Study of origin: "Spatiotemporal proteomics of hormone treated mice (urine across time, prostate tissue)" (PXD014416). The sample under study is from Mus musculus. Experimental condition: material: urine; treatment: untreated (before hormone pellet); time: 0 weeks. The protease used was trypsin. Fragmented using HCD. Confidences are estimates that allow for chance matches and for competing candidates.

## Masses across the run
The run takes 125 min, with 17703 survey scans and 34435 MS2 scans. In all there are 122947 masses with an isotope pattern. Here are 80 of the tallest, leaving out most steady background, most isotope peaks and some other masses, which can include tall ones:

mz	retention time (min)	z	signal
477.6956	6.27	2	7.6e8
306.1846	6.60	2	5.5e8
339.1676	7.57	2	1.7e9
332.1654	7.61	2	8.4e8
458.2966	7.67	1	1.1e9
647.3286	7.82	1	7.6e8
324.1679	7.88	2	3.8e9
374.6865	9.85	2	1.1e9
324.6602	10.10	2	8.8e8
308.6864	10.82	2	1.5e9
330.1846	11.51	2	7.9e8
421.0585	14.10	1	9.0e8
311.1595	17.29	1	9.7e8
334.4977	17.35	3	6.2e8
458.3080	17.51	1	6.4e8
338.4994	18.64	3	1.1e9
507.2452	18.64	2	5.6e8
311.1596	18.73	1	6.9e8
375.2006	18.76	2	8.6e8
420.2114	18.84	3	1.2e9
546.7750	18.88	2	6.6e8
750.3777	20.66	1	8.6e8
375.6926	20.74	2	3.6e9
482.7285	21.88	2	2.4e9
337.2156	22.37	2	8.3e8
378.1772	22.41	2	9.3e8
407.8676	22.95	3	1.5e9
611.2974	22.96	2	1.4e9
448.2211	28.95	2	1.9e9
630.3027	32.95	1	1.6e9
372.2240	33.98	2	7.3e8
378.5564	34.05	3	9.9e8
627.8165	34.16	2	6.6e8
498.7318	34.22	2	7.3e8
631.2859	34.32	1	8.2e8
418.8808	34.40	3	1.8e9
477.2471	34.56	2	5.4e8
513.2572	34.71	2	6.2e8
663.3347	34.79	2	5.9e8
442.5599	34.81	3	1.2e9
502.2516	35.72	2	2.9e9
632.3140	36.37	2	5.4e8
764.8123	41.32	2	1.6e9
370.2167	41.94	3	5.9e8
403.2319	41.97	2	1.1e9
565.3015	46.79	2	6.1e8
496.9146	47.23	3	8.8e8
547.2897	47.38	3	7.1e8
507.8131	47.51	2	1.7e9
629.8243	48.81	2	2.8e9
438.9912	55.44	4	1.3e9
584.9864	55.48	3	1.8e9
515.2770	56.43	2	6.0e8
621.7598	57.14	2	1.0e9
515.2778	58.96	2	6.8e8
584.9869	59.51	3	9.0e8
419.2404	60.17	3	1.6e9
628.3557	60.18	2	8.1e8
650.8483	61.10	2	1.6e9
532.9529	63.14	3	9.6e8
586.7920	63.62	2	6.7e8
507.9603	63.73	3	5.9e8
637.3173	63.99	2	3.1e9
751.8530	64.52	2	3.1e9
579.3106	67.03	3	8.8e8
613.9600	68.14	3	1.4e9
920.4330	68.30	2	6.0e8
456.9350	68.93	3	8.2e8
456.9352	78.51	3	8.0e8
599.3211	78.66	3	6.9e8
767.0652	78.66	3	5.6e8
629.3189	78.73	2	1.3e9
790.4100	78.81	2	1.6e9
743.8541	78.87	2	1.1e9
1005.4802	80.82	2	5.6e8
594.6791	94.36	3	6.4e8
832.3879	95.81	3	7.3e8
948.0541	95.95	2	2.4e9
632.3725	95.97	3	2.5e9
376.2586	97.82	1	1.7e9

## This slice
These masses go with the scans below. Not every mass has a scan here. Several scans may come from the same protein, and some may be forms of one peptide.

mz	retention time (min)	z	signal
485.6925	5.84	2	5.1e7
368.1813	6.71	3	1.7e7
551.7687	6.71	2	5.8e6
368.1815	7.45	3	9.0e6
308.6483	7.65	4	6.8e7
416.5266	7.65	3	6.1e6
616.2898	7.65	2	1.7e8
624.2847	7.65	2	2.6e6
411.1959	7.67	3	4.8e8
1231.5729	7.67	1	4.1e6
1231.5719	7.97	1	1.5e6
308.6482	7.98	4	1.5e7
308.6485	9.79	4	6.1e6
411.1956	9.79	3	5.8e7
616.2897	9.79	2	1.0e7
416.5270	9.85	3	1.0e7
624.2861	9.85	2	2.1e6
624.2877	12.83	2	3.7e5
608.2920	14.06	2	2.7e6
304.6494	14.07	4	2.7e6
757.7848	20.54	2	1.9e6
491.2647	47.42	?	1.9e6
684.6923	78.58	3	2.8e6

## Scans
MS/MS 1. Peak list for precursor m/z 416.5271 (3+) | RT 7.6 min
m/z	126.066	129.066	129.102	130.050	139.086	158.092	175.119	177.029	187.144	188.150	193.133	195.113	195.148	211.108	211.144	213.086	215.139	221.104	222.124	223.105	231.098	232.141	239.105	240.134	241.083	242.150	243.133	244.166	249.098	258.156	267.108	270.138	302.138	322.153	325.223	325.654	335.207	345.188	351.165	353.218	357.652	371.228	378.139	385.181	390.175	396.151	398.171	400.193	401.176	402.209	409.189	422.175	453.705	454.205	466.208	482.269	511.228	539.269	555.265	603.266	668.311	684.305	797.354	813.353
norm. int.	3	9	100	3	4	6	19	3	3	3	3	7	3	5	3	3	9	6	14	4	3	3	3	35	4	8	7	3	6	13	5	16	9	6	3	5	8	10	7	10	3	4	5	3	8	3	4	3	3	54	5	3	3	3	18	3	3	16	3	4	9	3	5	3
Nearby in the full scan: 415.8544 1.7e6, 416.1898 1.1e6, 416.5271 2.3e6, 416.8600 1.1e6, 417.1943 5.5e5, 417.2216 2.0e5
Likeliest peptide: unidentified

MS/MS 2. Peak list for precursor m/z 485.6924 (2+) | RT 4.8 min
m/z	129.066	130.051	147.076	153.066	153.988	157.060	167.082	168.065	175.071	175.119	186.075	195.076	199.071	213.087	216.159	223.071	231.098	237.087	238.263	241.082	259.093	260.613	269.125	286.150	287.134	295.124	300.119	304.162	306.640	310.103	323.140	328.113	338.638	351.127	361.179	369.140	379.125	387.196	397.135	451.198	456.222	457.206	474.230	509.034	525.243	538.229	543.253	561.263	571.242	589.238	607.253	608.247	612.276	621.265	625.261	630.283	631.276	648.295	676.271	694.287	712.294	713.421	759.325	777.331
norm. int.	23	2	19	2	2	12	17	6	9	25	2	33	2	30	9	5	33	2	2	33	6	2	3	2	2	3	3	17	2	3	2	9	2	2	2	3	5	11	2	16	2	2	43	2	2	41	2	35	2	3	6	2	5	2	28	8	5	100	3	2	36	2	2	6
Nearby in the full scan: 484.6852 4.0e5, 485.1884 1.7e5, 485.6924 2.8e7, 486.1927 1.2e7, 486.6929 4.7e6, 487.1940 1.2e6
Likeliest peptide: EESSSM(ox)ER - 99%
Source protein: Major urinary protein 3 (Mup3, P04939)
Labelled peaks:
648.295 → y(6)-CH4SO
474.230 → y(4)-CH4SO
538.229 → y(4)
712.294 → y(6)
561.263 → y(5)-CH4SO
231.098 → a(2)
241.082 → b(2)-H2O
625.261 → y(5)
175.119 → y(1)
304.162 → y(2)
451.198 → y(3)
387.196 → y(3)-CH4SO
328.113 → b(3)-H2O
259.093 → b(2)
607.253 → y(5)-H2O
694.287 → y(6)-H2O
287.134 → y(2)-NH3
286.150 → y(2)-H2O
260.613 → y(4)-H2O^2+

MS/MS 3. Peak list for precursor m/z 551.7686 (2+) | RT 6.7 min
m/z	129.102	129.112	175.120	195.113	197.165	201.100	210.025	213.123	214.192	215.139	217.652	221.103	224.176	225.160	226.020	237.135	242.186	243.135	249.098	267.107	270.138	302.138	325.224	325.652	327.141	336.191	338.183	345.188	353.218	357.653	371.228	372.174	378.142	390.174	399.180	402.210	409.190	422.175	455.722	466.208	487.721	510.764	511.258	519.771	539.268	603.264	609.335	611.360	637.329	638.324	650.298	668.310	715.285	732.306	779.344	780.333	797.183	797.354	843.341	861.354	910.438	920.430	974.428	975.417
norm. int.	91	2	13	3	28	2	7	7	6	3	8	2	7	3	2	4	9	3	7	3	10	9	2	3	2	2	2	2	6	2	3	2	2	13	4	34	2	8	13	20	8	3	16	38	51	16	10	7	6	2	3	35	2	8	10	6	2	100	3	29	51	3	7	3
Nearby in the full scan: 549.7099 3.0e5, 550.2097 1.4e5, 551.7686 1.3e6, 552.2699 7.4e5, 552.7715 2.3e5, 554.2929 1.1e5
Likeliest peptide: KIEEHGSM(ox)R - 99%
Source protein: Major urinary protein 3 (Mup3, P04939) (or a close relative)
Labelled peaks:
797.354 → y(7)-CH4SO
910.438 → y(8)-CH4SO
539.268 → y(5)-CH4SO
519.771 → parent-CH4SO^2+
668.310 → y(6)-CH4SO
402.210 → y(4)-CH4SO
861.354 → y(7)
466.208 → y(4)
603.264 → y(5)
175.120 → y(1)
455.722 → y(8)-CH4SO^2+
609.335 → a(5)
270.138 → y(5)-CH4SO^2+
302.138 → y(5)^2+
242.186 → b(2)
422.175 → y(7)-H2O^2+
487.721 → y(8)^2+
732.306 → y(6)
974.428 → y(8)
224.176 → b(2)-H2O
637.329 → b(5)
353.218 → b(3)-H2O
214.192 → a(2)
843.341 → y(7)-H2O
225.160 → b(2)-NH3
371.228 → b(3)
345.188 → y(3)-CH4SO
357.653 → y(6)-H2O^2+
129.112 → imm R
409.190 → y(3)
372.174 → int(IEE)
715.285 → y(6)-NH3

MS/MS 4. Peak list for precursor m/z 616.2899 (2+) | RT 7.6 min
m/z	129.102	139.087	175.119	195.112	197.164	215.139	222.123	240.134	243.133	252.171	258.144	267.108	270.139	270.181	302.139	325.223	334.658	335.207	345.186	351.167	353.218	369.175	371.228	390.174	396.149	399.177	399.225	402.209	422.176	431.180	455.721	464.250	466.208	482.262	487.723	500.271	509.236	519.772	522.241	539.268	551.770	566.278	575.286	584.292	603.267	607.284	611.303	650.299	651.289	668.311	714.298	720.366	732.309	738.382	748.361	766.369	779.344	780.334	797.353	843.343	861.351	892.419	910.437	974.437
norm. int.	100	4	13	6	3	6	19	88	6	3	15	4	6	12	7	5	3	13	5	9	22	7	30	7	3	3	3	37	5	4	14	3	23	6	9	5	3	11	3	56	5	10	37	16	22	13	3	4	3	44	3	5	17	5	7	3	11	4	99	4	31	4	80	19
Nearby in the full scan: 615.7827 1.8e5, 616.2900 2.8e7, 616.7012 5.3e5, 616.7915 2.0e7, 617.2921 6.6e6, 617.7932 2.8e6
Relative to scan 3, this peptide measures about 129.04 Da heavier. Shared peaks include scan 3's y(1), y(4), y(5), y(5)^2+, y(6), y(7), y(8) and y(8)^2+. Shifted by that mass: scan 3's b(2) to 371.228 (b(3) here), b(3) to 500.271 (b(4) here), b(5) to 766.369 (b(6) here).
Likeliest peptide: EKIEEHGSM(ox)R - 99%
Source protein: Major urinary protein 3 (Mup3, P04939) (or a close relative)
Labelled peaks:
797.353 → y(7)-CH4SO
240.134 → b(2)-H2O
910.437 → b(8)
539.268 → y(5)-CH4SO
668.311 → y(6)-CH4SO
402.209 → y(4)-CH4SO
861.351 → y(7)
371.228 → b(3)
466.208 → y(4)
603.267 → y(5)
353.218 → b(3)-H2O
974.437 → y(8)
732.309 → y(6)
584.292 → parent-CH4SO^2+
258.144 → b(2)
455.721 → b(8)^2+
607.284 → parent-H2O^2+
175.119 → y(1)
519.772 → y(9)-CH4SO^2+
487.723 → y(8)^2+
302.139 → y(5)^2+
748.361 → b(6)-H2O
215.139 → int(IE-CO)
270.139 → y(5)-CH4SO^2+
243.133 → int(IE)
482.262 → b(4)-H2O
551.770 → y(9)^2+
738.382 → a(6)
500.271 → b(4)
345.186 → y(3)-CH4SO
422.176 → y(7)-H2O^2+
843.343 → y(7)-H2O
431.180 → y(7)^2+
892.419 → b(8)-H2O
267.108 → int(EH)
611.303 → b(5)-H2O
714.298 → y(6)-H2O
509.236 → int(IEEH)
396.149 → int(EEH)
766.369 → b(6)

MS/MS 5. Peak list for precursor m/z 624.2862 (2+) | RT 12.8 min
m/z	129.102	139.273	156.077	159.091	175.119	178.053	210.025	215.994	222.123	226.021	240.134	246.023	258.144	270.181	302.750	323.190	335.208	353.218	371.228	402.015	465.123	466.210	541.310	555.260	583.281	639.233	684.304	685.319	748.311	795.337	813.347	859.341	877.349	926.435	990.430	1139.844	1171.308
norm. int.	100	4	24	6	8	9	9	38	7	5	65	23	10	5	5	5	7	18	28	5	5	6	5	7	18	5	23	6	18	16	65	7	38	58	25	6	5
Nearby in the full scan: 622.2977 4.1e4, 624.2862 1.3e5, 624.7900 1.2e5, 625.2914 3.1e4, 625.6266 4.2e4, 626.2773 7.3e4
Relative to scan 4, the neutral mass is about 15.99 Da heavier. Recurring here: scan 4's b(2), b(3), y(1) and y(4). Moved by the same mass: that scan's b(8) to 926.435, y(6) to 748.311, y(7) to 877.349, y(8) to 990.430.
Likeliest peptide: EKIEEH(ox)GSM(ox)R - 70%
Source protein: Major urinary protein 3 (Mup3, P04939) (or a close relative), if the peptide is right
Labelled peaks:
240.134 → b(2)-H2O
813.347 → y(7)-CH4SO
926.435 → b(8)
877.349 → y(7)
371.228 → b(3)
990.430 → y(8)
684.304 → y(6)-CH4SO
353.218 → b(3)-H2O
748.311 → y(6)
258.144 → b(2)
175.119 → y(1)
859.341 → y(7)-H2O
555.260 → y(5)-CH4SO
466.210 → y(4)

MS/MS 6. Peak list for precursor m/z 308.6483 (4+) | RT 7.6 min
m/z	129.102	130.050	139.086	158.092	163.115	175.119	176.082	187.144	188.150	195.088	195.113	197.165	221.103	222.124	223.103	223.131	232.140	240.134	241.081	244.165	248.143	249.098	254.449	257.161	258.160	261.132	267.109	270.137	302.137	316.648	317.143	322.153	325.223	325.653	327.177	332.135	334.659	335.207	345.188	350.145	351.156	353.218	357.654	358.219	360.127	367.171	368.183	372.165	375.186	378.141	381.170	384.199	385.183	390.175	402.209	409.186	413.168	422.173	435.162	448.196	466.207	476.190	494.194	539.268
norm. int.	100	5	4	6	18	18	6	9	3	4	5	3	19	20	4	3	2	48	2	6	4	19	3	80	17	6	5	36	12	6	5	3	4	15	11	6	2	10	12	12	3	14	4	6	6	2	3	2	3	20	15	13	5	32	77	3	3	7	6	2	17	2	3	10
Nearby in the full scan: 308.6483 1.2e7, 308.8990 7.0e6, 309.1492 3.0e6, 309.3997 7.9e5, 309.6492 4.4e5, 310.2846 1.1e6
Same neutral mass as scan 4, at another charge and at about the same time. Recurring here: that scan's y(1), y(4) and y(5)^2+.
Likeliest peptide: EKIEEHGSM(ox)R - 99%
Source protein: Major urinary protein 3 (Mup3, P04939) (or a close relative)
Labelled peaks:
402.209 → y(4)-CH4SO
240.134 → b(2)-H2O
270.137 → y(5)-CH4SO^2+
175.119 → y(1)
466.207 → y(4)
353.218 → b(3)-H2O
302.137 → y(5)^2+
345.188 → y(3)-CH4SO
539.268 → y(5)-CH4SO
422.173 → y(7)-H2O^2+
158.092 → y(1)-NH3
357.654 → y(6)-H2O^2+
409.186 → y(3)
368.183 → y(9)^3+
322.153 → y(2)
448.196 → y(4)-H2O

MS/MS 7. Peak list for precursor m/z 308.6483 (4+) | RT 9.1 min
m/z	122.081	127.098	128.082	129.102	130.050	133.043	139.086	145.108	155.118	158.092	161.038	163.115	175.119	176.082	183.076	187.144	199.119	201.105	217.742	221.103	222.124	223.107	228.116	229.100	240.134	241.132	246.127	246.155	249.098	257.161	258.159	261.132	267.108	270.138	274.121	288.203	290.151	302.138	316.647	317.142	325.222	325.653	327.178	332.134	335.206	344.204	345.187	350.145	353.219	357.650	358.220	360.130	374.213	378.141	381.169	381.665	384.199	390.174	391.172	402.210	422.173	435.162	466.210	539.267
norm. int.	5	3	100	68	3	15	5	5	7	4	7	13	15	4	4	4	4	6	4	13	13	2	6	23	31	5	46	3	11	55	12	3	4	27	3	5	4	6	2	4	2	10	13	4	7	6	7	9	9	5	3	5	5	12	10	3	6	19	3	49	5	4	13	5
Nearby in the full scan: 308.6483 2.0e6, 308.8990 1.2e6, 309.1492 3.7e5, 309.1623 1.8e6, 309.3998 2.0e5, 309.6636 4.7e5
The same precursor as scan 6, but 2 min later. Shared peaks include scan 6's y(1), y(4) and y(5)^2+.
Likeliest peptide: EKIEEHGSM(ox)R - 90%
Source protein: Major urinary protein 3 (Mup3, P04939) (or a close relative)
Labelled peaks:
402.210 → y(4)-CH4SO
240.134 → b(2)-H2O
270.138 → y(5)-CH4SO^2+
175.119 → y(1)
466.210 → y(4)
353.219 → b(3)-H2O
345.187 → y(3)-CH4SO
302.138 → y(5)^2+
539.267 → y(5)-CH4SO
422.173 → y(7)-H2O^2+
357.650 → y(6)-H2O^2+
158.092 → y(1)-NH3
391.172 → y(3)-H2O

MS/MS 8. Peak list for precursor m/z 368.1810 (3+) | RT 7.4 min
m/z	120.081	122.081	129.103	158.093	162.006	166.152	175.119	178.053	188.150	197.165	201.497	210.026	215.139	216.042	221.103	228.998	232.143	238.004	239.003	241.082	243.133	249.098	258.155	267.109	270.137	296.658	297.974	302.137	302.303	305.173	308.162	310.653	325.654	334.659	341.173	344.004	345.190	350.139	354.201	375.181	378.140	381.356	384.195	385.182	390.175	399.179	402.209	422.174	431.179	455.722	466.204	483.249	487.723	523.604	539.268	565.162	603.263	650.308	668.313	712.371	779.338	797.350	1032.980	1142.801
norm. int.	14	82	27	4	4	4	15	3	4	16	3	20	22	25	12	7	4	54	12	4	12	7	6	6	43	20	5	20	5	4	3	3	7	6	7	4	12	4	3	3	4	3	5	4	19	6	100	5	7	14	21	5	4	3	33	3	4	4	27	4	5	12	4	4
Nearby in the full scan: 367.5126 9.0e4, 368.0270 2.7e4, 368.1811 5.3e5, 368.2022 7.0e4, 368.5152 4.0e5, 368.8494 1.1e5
The same neutral mass as scan 3, in a different charge state. Shared peaks include that scan's y(1), y(4), y(5), y(5)^2+ and y(8)^2+.
Likeliest peptide: KIEEHGSM(ox)R - 80%
Source protein: Major urinary protein 3 (Mup3, P04939) (or a close relative), if the peptide is right
Labelled peaks:
402.209 → y(4)-CH4SO
270.137 → y(5)-CH4SO^2+
539.268 → y(5)-CH4SO
668.313 → y(6)-CH4SO
466.204 → y(4)
302.137 → y(5)^2+
175.119 → y(1)
455.722 → y(8)-CH4SO^2+
345.190 → y(3)-CH4SO
797.350 → y(7)-CH4SO
431.179 → y(7)^2+
399.179 → y(7)-CH4SO^2+
258.155 → y(2)-CH4SO
483.249 → b(4)-NH3
422.174 → y(7)-H2O^2+
158.093 → y(1)-NH3
603.263 → y(5)
487.723 → y(8)^2+
354.201 → b(3)-NH3
310.653 → b(5)-NH3^2+

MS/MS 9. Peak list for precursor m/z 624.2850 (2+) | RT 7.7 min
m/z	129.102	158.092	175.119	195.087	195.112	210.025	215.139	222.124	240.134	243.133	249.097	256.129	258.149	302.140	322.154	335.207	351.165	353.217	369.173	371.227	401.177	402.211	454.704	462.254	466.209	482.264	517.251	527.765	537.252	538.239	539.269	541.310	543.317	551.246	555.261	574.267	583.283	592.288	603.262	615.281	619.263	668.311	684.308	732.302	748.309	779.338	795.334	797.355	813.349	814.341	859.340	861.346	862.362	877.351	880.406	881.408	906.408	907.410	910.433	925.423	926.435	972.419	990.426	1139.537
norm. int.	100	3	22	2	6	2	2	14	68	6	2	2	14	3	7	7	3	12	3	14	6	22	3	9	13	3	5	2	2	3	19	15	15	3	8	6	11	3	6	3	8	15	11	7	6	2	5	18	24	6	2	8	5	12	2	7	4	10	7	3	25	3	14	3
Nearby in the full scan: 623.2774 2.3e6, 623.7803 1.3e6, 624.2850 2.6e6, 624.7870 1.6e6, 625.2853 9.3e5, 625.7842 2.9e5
Relative to scan 4, this peptide measures about 15.99 Da heavier. Shared peaks include that scan's b(2), b(3), y(1) and y(4). Shifted by that mass: scan 4's b(8) to 926.435, y(5) to 619.263, y(6) to 748.309, y(7) to 877.351, y(8) to 990.426.
Likeliest peptide: EKIEEH(ox)GSM(ox)R - 70%
Source protein: Major urinary protein 3 (Mup3, P04939) (or a close relative), if the peptide is right
Labelled peaks:
240.134 → b(2)-H2O
926.435 → b(8)
813.349 → y(7)-CH4SO
402.211 → y(4)-CH4SO
175.119 → y(1)
371.227 → b(3)
990.426 → y(8)
258.149 → b(2)
466.209 → y(4)
353.217 → b(3)-H2O
877.351 → y(7)
684.308 → y(6)-CH4SO
619.263 → y(5)
555.261 → y(5)-CH4SO
322.154 → y(2)
748.309 → y(6)
592.288 → parent-CH4SO^2+
615.281 → parent-H2O^2+
454.704 → b(8)-H2O^2+
551.246 → y(9)-NH3^2+
972.419 → y(8)-H2O
482.264 → b(4)-H2O
158.092 → y(1)-NH3
859.340 → y(7)-H2O

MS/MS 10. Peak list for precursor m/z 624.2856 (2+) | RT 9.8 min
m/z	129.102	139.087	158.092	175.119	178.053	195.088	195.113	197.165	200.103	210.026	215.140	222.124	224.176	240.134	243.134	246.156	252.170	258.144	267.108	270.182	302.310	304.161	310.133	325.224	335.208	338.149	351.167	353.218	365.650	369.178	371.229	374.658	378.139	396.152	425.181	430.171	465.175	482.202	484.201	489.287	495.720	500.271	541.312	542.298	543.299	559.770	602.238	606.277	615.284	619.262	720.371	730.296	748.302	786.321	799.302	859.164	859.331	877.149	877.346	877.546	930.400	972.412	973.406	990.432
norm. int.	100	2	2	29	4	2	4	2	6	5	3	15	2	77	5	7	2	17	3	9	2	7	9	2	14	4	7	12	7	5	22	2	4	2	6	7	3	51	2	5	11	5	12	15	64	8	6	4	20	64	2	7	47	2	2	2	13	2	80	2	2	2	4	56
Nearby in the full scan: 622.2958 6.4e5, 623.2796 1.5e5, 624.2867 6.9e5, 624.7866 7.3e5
Against scan 4, the neutral mass is about 15.99 Da heavier. Shared peaks include that scan's b(2), b(3), b(4) and y(1). Shifted by that mass, divided by the ion's charge: that scan's y(4) to 482.202, y(5) to 619.262, y(5)^2+ to 310.133, y(6) to 748.302, y(7) to 877.346.
Likeliest peptide: EKIEEHGSM(diox)R - 90%
Source protein: Major urinary protein 3 (Mup3, P04939) (or a close relative)
Labelled peaks:
877.346 → y(7)
240.134 → b(2)-H2O
619.262 → y(5)
990.432 → y(8)
482.202 → y(4)
748.302 → y(6)
175.119 → y(1)
371.229 → b(3)
615.284 → parent-H2O^2+
258.144 → b(2)
859.331 → y(7)-H2O
353.218 → b(3)-H2O
495.720 → y(8)^2+
310.133 → y(5)^2+
559.770 → y(9)^2+
430.171 → y(7)-H2O^2+
730.296 → y(6)-H2O
365.650 → y(6)-H2O^2+
425.181 → y(3)
602.238 → y(5)-NH3
500.271 → b(4)
243.134 → int(IE)
378.139 → int(EEH-H2O)
973.406 → y(8)-NH3
338.149 → y(2)
215.140 → int(IE-CO)
267.108 → int(EH)
465.175 → y(4)-NH3
158.092 → y(1)-NH3
374.658 → y(6)^2+
396.152 → int(EEH)
195.088 → int(HG)
972.412 → y(8)-H2O

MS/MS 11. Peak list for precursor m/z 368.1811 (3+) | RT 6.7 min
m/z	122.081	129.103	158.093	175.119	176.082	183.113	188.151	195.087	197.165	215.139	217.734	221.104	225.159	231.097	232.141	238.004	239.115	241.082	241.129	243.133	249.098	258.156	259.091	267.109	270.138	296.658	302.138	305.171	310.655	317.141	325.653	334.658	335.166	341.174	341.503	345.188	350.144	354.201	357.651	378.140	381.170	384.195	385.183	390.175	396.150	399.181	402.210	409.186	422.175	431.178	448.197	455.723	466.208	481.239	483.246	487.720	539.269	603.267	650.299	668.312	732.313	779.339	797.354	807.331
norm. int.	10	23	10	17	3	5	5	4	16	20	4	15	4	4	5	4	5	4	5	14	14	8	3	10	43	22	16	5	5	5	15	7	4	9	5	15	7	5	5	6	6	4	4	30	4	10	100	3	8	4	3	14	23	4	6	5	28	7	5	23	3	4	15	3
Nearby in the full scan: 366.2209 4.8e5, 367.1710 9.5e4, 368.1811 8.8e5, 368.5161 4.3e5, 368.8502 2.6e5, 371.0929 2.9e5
Same neutral mass as scan 3, in a different charge state and at about the same time. Recurring here: scan 3's y(1), y(3), y(4), y(5), y(5)^2+, y(6) and y(8)^2+.
Likeliest peptide: KIEEHGSM(ox)R - 99%
Source protein: Major urinary protein 3 (Mup3, P04939) (or a close relative)
Labelled peaks:
402.210 → y(4)-CH4SO
270.138 → y(5)-CH4SO^2+
539.269 → y(5)-CH4SO
668.312 → y(6)-CH4SO
466.208 → y(4)
175.119 → y(1)
302.138 → y(5)^2+
345.188 → y(3)-CH4SO
797.354 → y(7)-CH4SO
455.723 → y(8)-CH4SO^2+
399.181 → y(7)-CH4SO^2+
158.093 → y(1)-NH3
258.156 → y(2)-CH4SO
422.175 → y(7)-H2O^2+
603.267 → y(5)
483.246 → b(4)-NH3
487.720 → y(8)^2+
354.201 → b(3)-NH3
310.655 → b(5)-NH3^2+
357.651 → y(6)-H2O^2+
431.178 → y(7)^2+
225.159 → b(2)-NH3
732.313 → y(6)
409.186 → y(3)
448.197 → y(4)-H2O

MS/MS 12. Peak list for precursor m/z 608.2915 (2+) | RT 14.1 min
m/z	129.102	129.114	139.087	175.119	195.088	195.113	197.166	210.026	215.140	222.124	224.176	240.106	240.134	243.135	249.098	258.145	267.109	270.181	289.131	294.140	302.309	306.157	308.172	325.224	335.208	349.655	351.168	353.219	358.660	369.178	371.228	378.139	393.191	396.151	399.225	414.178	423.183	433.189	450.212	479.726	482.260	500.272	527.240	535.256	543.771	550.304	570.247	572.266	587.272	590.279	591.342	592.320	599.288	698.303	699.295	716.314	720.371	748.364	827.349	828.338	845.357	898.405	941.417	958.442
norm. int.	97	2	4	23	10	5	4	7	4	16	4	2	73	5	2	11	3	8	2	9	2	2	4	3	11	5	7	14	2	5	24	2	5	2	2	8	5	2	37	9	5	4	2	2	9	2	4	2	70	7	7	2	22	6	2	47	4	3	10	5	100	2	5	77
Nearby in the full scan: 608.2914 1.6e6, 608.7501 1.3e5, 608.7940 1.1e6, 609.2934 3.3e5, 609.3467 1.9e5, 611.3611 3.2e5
Compared with scan 6, the neutral mass is about 16.00 Da lighter. Shared peaks include that scan's y(1). Moved by the same mass, divided by the ion's charge: that scan's y(2) to 306.157, y(3) to 393.191, y(4) to 450.212, y(5)^2+ to 294.140.
Likeliest peptide: EKIEEHGSMR - 99%
Source protein: Major urinary protein 3 (Mup3, P04939) (or a close relative)
Labelled peaks:
845.357 → y(7)
958.442 → y(8)
240.134 → b(2)-H2O
587.272 → y(5)
716.314 → y(6)
450.212 → y(4)
371.228 → b(3)
175.119 → y(1)
599.288 → parent-H2O^2+
353.219 → b(3)-H2O
258.145 → b(2)
827.349 → y(7)-H2O
195.088 → int(HG)
479.726 → y(8)^2+
294.140 → y(5)^2+
543.771 → y(9)^2+
414.178 → y(7)-H2O^2+
698.303 → y(6)-H2O
393.191 → y(3)
828.338 → y(7)-NH3
482.260 → b(4)-H2O
349.655 → y(6)-H2O^2+
941.417 → y(8)-NH3
243.135 → int(IE)
423.183 → y(7)^2+
570.247 → y(5)-NH3
215.140 → int(IE-CO)
500.272 → b(4)
267.109 → int(EH)
748.364 → b(6)-H2O
306.157 → y(2)
378.139 → int(EEH-H2O)
396.151 → int(EEH)
129.114 → imm R
289.131 → y(2)-NH3
249.098 → int(EH-H2O)
358.660 → y(6)^2+
433.189 → y(4)-NH3
535.256 → y(9)-NH3^2+

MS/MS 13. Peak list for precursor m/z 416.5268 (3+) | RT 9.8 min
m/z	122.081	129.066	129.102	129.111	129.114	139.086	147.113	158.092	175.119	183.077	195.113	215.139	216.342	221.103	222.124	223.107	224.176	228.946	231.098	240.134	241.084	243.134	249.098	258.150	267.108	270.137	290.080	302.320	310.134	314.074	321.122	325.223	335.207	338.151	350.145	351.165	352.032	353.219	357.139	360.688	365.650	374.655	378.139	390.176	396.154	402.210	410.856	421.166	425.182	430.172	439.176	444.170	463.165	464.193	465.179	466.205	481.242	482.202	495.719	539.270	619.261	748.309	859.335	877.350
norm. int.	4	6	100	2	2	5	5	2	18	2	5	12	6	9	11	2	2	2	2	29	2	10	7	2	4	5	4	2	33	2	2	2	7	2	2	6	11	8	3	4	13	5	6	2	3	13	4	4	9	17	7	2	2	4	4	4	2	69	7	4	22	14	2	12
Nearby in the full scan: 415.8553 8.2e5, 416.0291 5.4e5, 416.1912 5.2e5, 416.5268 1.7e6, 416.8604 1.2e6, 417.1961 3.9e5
Same neutral mass as scan 10, at another charge and at about the same time. Shared peaks include scan 10's y(3), y(4), y(5), y(5)^2+, y(6), y(6)^2+, y(7) and y(8)^2+.
Likeliest peptide: EKIEEHGSM(diox)R - 90%
Source protein: Major urinary protein 3 (Mup3, P04939) (or a close relative)
Labelled peaks:
482.202 → y(4)
310.134 → y(5)^2+
240.134 → b(2)-H2O
619.261 → y(5)
175.119 → y(1)
430.172 → y(7)-H2O^2+
748.309 → y(6)
365.650 → y(6)-H2O^2+
215.139 → int(IE-CO)
877.350 → y(7)
243.134 → int(IE)
425.182 → y(3)
353.219 → b(3)-H2O
495.719 → y(8)^2+
249.098 → int(EH-H2O)
439.176 → y(7)^2+
378.139 → int(EEH-H2O)
374.655 → y(6)^2+
267.108 → int(EH)
410.856 → parent-NH3^3+
465.179 → y(4)-NH3
464.193 → y(4)-H2O
396.154 → int(EEH)
129.114 → imm R
859.335 → y(7)-H2O
158.092 → y(1)-NH3
338.151 → y(2)
321.122 → y(2)-NH3

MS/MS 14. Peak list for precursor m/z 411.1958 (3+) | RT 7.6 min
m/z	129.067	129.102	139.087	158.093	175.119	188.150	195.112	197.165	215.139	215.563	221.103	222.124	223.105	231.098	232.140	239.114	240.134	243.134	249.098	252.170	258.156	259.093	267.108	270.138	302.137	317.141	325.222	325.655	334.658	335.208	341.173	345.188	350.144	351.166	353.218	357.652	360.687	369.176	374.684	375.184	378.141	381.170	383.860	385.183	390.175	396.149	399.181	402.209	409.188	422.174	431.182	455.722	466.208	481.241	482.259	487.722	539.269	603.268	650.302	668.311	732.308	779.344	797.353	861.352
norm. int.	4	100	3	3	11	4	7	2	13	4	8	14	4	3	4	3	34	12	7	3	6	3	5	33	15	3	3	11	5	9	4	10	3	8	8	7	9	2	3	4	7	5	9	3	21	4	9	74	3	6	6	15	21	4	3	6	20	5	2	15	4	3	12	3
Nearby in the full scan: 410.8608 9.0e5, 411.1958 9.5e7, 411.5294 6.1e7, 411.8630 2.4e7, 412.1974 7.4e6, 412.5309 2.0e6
The same neutral mass as scan 4, in a different charge state and at about the same time. Shared peaks include scan 4's y(1), y(4), y(5), y(5)^2+, y(6), y(7), y(7)^2+ and y(8)^2+.
Likeliest peptide: EKIEEHGSM(ox)R - 99%
Source protein: Major urinary protein 3 (Mup3, P04939) (or a close relative)
Labelled peaks:
402.209 → y(4)-CH4SO
240.134 → b(2)-H2O
270.138 → y(5)-CH4SO^2+
466.208 → y(4)
539.269 → y(5)-CH4SO
668.311 → y(6)-CH4SO
302.137 → y(5)^2+
455.722 → b(8)^2+
797.353 → y(7)-CH4SO
175.119 → y(1)
345.188 → y(3)-CH4SO
399.181 → y(7)-CH4SO^2+
353.218 → b(3)-H2O
378.141 → int(EEH-H2O)
357.652 → y(6)-H2O^2+
422.174 → y(7)-H2O^2+
487.722 → y(8)^2+
258.156 → y(2)-CH4SO
431.182 → y(7)^2+
603.268 → y(5)
732.308 → y(6)
396.149 → int(EEH)
482.259 → b(4)-H2O
158.093 → y(1)-NH3
409.188 → y(3)
374.684 → b(6)-H2O^2+
861.352 → y(7)

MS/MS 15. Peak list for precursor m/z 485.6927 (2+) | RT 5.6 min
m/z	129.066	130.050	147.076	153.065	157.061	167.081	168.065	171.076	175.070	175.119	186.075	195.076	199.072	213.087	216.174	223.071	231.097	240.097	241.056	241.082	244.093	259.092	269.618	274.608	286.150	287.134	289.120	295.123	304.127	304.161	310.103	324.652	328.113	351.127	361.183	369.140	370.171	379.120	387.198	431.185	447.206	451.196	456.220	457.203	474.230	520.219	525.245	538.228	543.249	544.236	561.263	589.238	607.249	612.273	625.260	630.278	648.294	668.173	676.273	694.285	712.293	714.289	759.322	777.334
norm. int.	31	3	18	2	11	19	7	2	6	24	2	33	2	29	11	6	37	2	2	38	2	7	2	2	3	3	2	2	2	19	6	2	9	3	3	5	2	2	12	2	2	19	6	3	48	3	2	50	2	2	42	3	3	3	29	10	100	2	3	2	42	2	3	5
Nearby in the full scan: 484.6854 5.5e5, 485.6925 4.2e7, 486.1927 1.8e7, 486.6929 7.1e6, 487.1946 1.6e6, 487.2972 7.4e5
The same precursor as scan 2. Recurring here: that scan's b(2), y(1), y(2), y(3), y(4), y(5) and y(6).
Likeliest peptide: EESSSM(ox)ER - 99%
Source protein: Major urinary protein 3 (Mup3, P04939)
Labelled peaks:
648.294 → y(6)-CH4SO
538.228 → y(4)
474.230 → y(4)-CH4SO
561.263 → y(5)-CH4SO
712.293 → y(6)
241.082 → b(2)-H2O
231.097 → a(2)
625.260 → y(5)
175.119 → y(1)
304.161 → y(2)
451.196 → y(3)
387.198 → y(3)-CH4SO
328.113 → b(3)-H2O
259.092 → b(2)
777.334 → y(7)-CH4SO
607.249 → y(5)-H2O
520.219 → y(4)-H2O
287.134 → y(2)-NH3
286.150 → y(2)-H2O
304.127 → y(5)-H2O^2+
694.285 → y(6)-H2O
269.618 → y(4)^2+

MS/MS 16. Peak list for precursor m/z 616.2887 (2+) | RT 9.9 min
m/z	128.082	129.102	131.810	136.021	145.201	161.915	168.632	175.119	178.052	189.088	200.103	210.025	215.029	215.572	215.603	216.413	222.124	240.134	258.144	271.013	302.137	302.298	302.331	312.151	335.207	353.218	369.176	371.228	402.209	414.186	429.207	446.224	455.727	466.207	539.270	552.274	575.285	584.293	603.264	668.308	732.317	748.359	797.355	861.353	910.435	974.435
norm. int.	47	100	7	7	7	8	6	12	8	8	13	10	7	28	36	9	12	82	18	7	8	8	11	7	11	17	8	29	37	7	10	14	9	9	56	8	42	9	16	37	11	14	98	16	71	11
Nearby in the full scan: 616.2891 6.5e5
The same neutral mass as scan 6, in a different charge state, but 2 min later. The peaks in common include scan 6's y(1), y(4) and y(5)^2+.
Likeliest peptide: EKIEEHGSM(ox)R - 99%
Source protein: Major urinary protein 3 (Mup3, P04939) (or a close relative)
Labelled peaks:
797.355 → y(7)-CH4SO
240.134 → b(2)-H2O
910.435 → b(8)
539.270 → y(5)-CH4SO
668.308 → y(6)-CH4SO
402.209 → y(4)-CH4SO
371.228 → b(3)
258.144 → b(2)
353.218 → b(3)-H2O
603.264 → y(5)
861.353 → y(7)
748.359 → b(6)-H2O
175.119 → y(1)
974.435 → y(8)
732.317 → y(6)
584.293 → parent-CH4SO^2+
466.207 → y(4)
302.137 → y(5)^2+

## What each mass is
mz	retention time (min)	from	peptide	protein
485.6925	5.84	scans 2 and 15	EESSSM(ox)ER	Mup3
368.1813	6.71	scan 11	KIEEHGSM(ox)R	Mup3 (or a close relative)
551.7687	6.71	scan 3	KIEEHGSM(ox)R	Mup3 (or a close relative)
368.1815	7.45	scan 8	KIEEHGSM(ox)R (uncertain)	Mup3 (or a close relative), if the peptide is right
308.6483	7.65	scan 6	EKIEEHGSM(ox)R	Mup3 (or a close relative)
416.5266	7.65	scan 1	no label	-
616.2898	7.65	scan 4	EKIEEHGSM(ox)R	Mup3 (or a close relative)
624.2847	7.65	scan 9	EKIEEH(ox)GSM(ox)R (uncertain)	Mup3 (or a close relative), if the peptide is right
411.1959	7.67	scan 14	EKIEEHGSM(ox)R	Mup3 (or a close relative)
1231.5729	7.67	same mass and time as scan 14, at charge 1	EKIEEHGSM(ox)R	Mup3 (or a close relative)
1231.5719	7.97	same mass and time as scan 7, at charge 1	EKIEEHGSM(ox)R	Mup3 (or a close relative)
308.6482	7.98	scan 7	EKIEEHGSM(ox)R	Mup3 (or a close relative)
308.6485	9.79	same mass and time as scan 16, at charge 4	EKIEEHGSM(ox)R	Mup3 (or a close relative)
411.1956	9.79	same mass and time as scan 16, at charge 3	EKIEEHGSM(ox)R	Mup3 (or a close relative)
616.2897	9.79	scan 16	EKIEEHGSM(ox)R	Mup3 (or a close relative)
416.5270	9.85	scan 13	EKIEEHGSM(diox)R	Mup3 (or a close relative)
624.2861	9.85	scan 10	EKIEEHGSM(diox)R	Mup3 (or a close relative)
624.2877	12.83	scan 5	EKIEEH(ox)GSM(ox)R (uncertain)	Mup3 (or a close relative), if the peptide is right
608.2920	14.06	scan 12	EKIEEHGSMR	Mup3 (or a close relative)
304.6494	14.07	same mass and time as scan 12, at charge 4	EKIEEHGSMR	Mup3 (or a close relative)
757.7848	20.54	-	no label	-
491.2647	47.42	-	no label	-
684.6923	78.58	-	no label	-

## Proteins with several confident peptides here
- Scans 2, 3, 4, 6, 7, 10, 11, 12, 13, 14, 15 and 16: 3 peptides of Major urinary protein 3 (Mup3, P04939). These scans cover residues 23-30 and 52-61 of its 184 residues. 2 of the peptides could also come from a close relative. Scans 5, 8 and 9 may belong here too.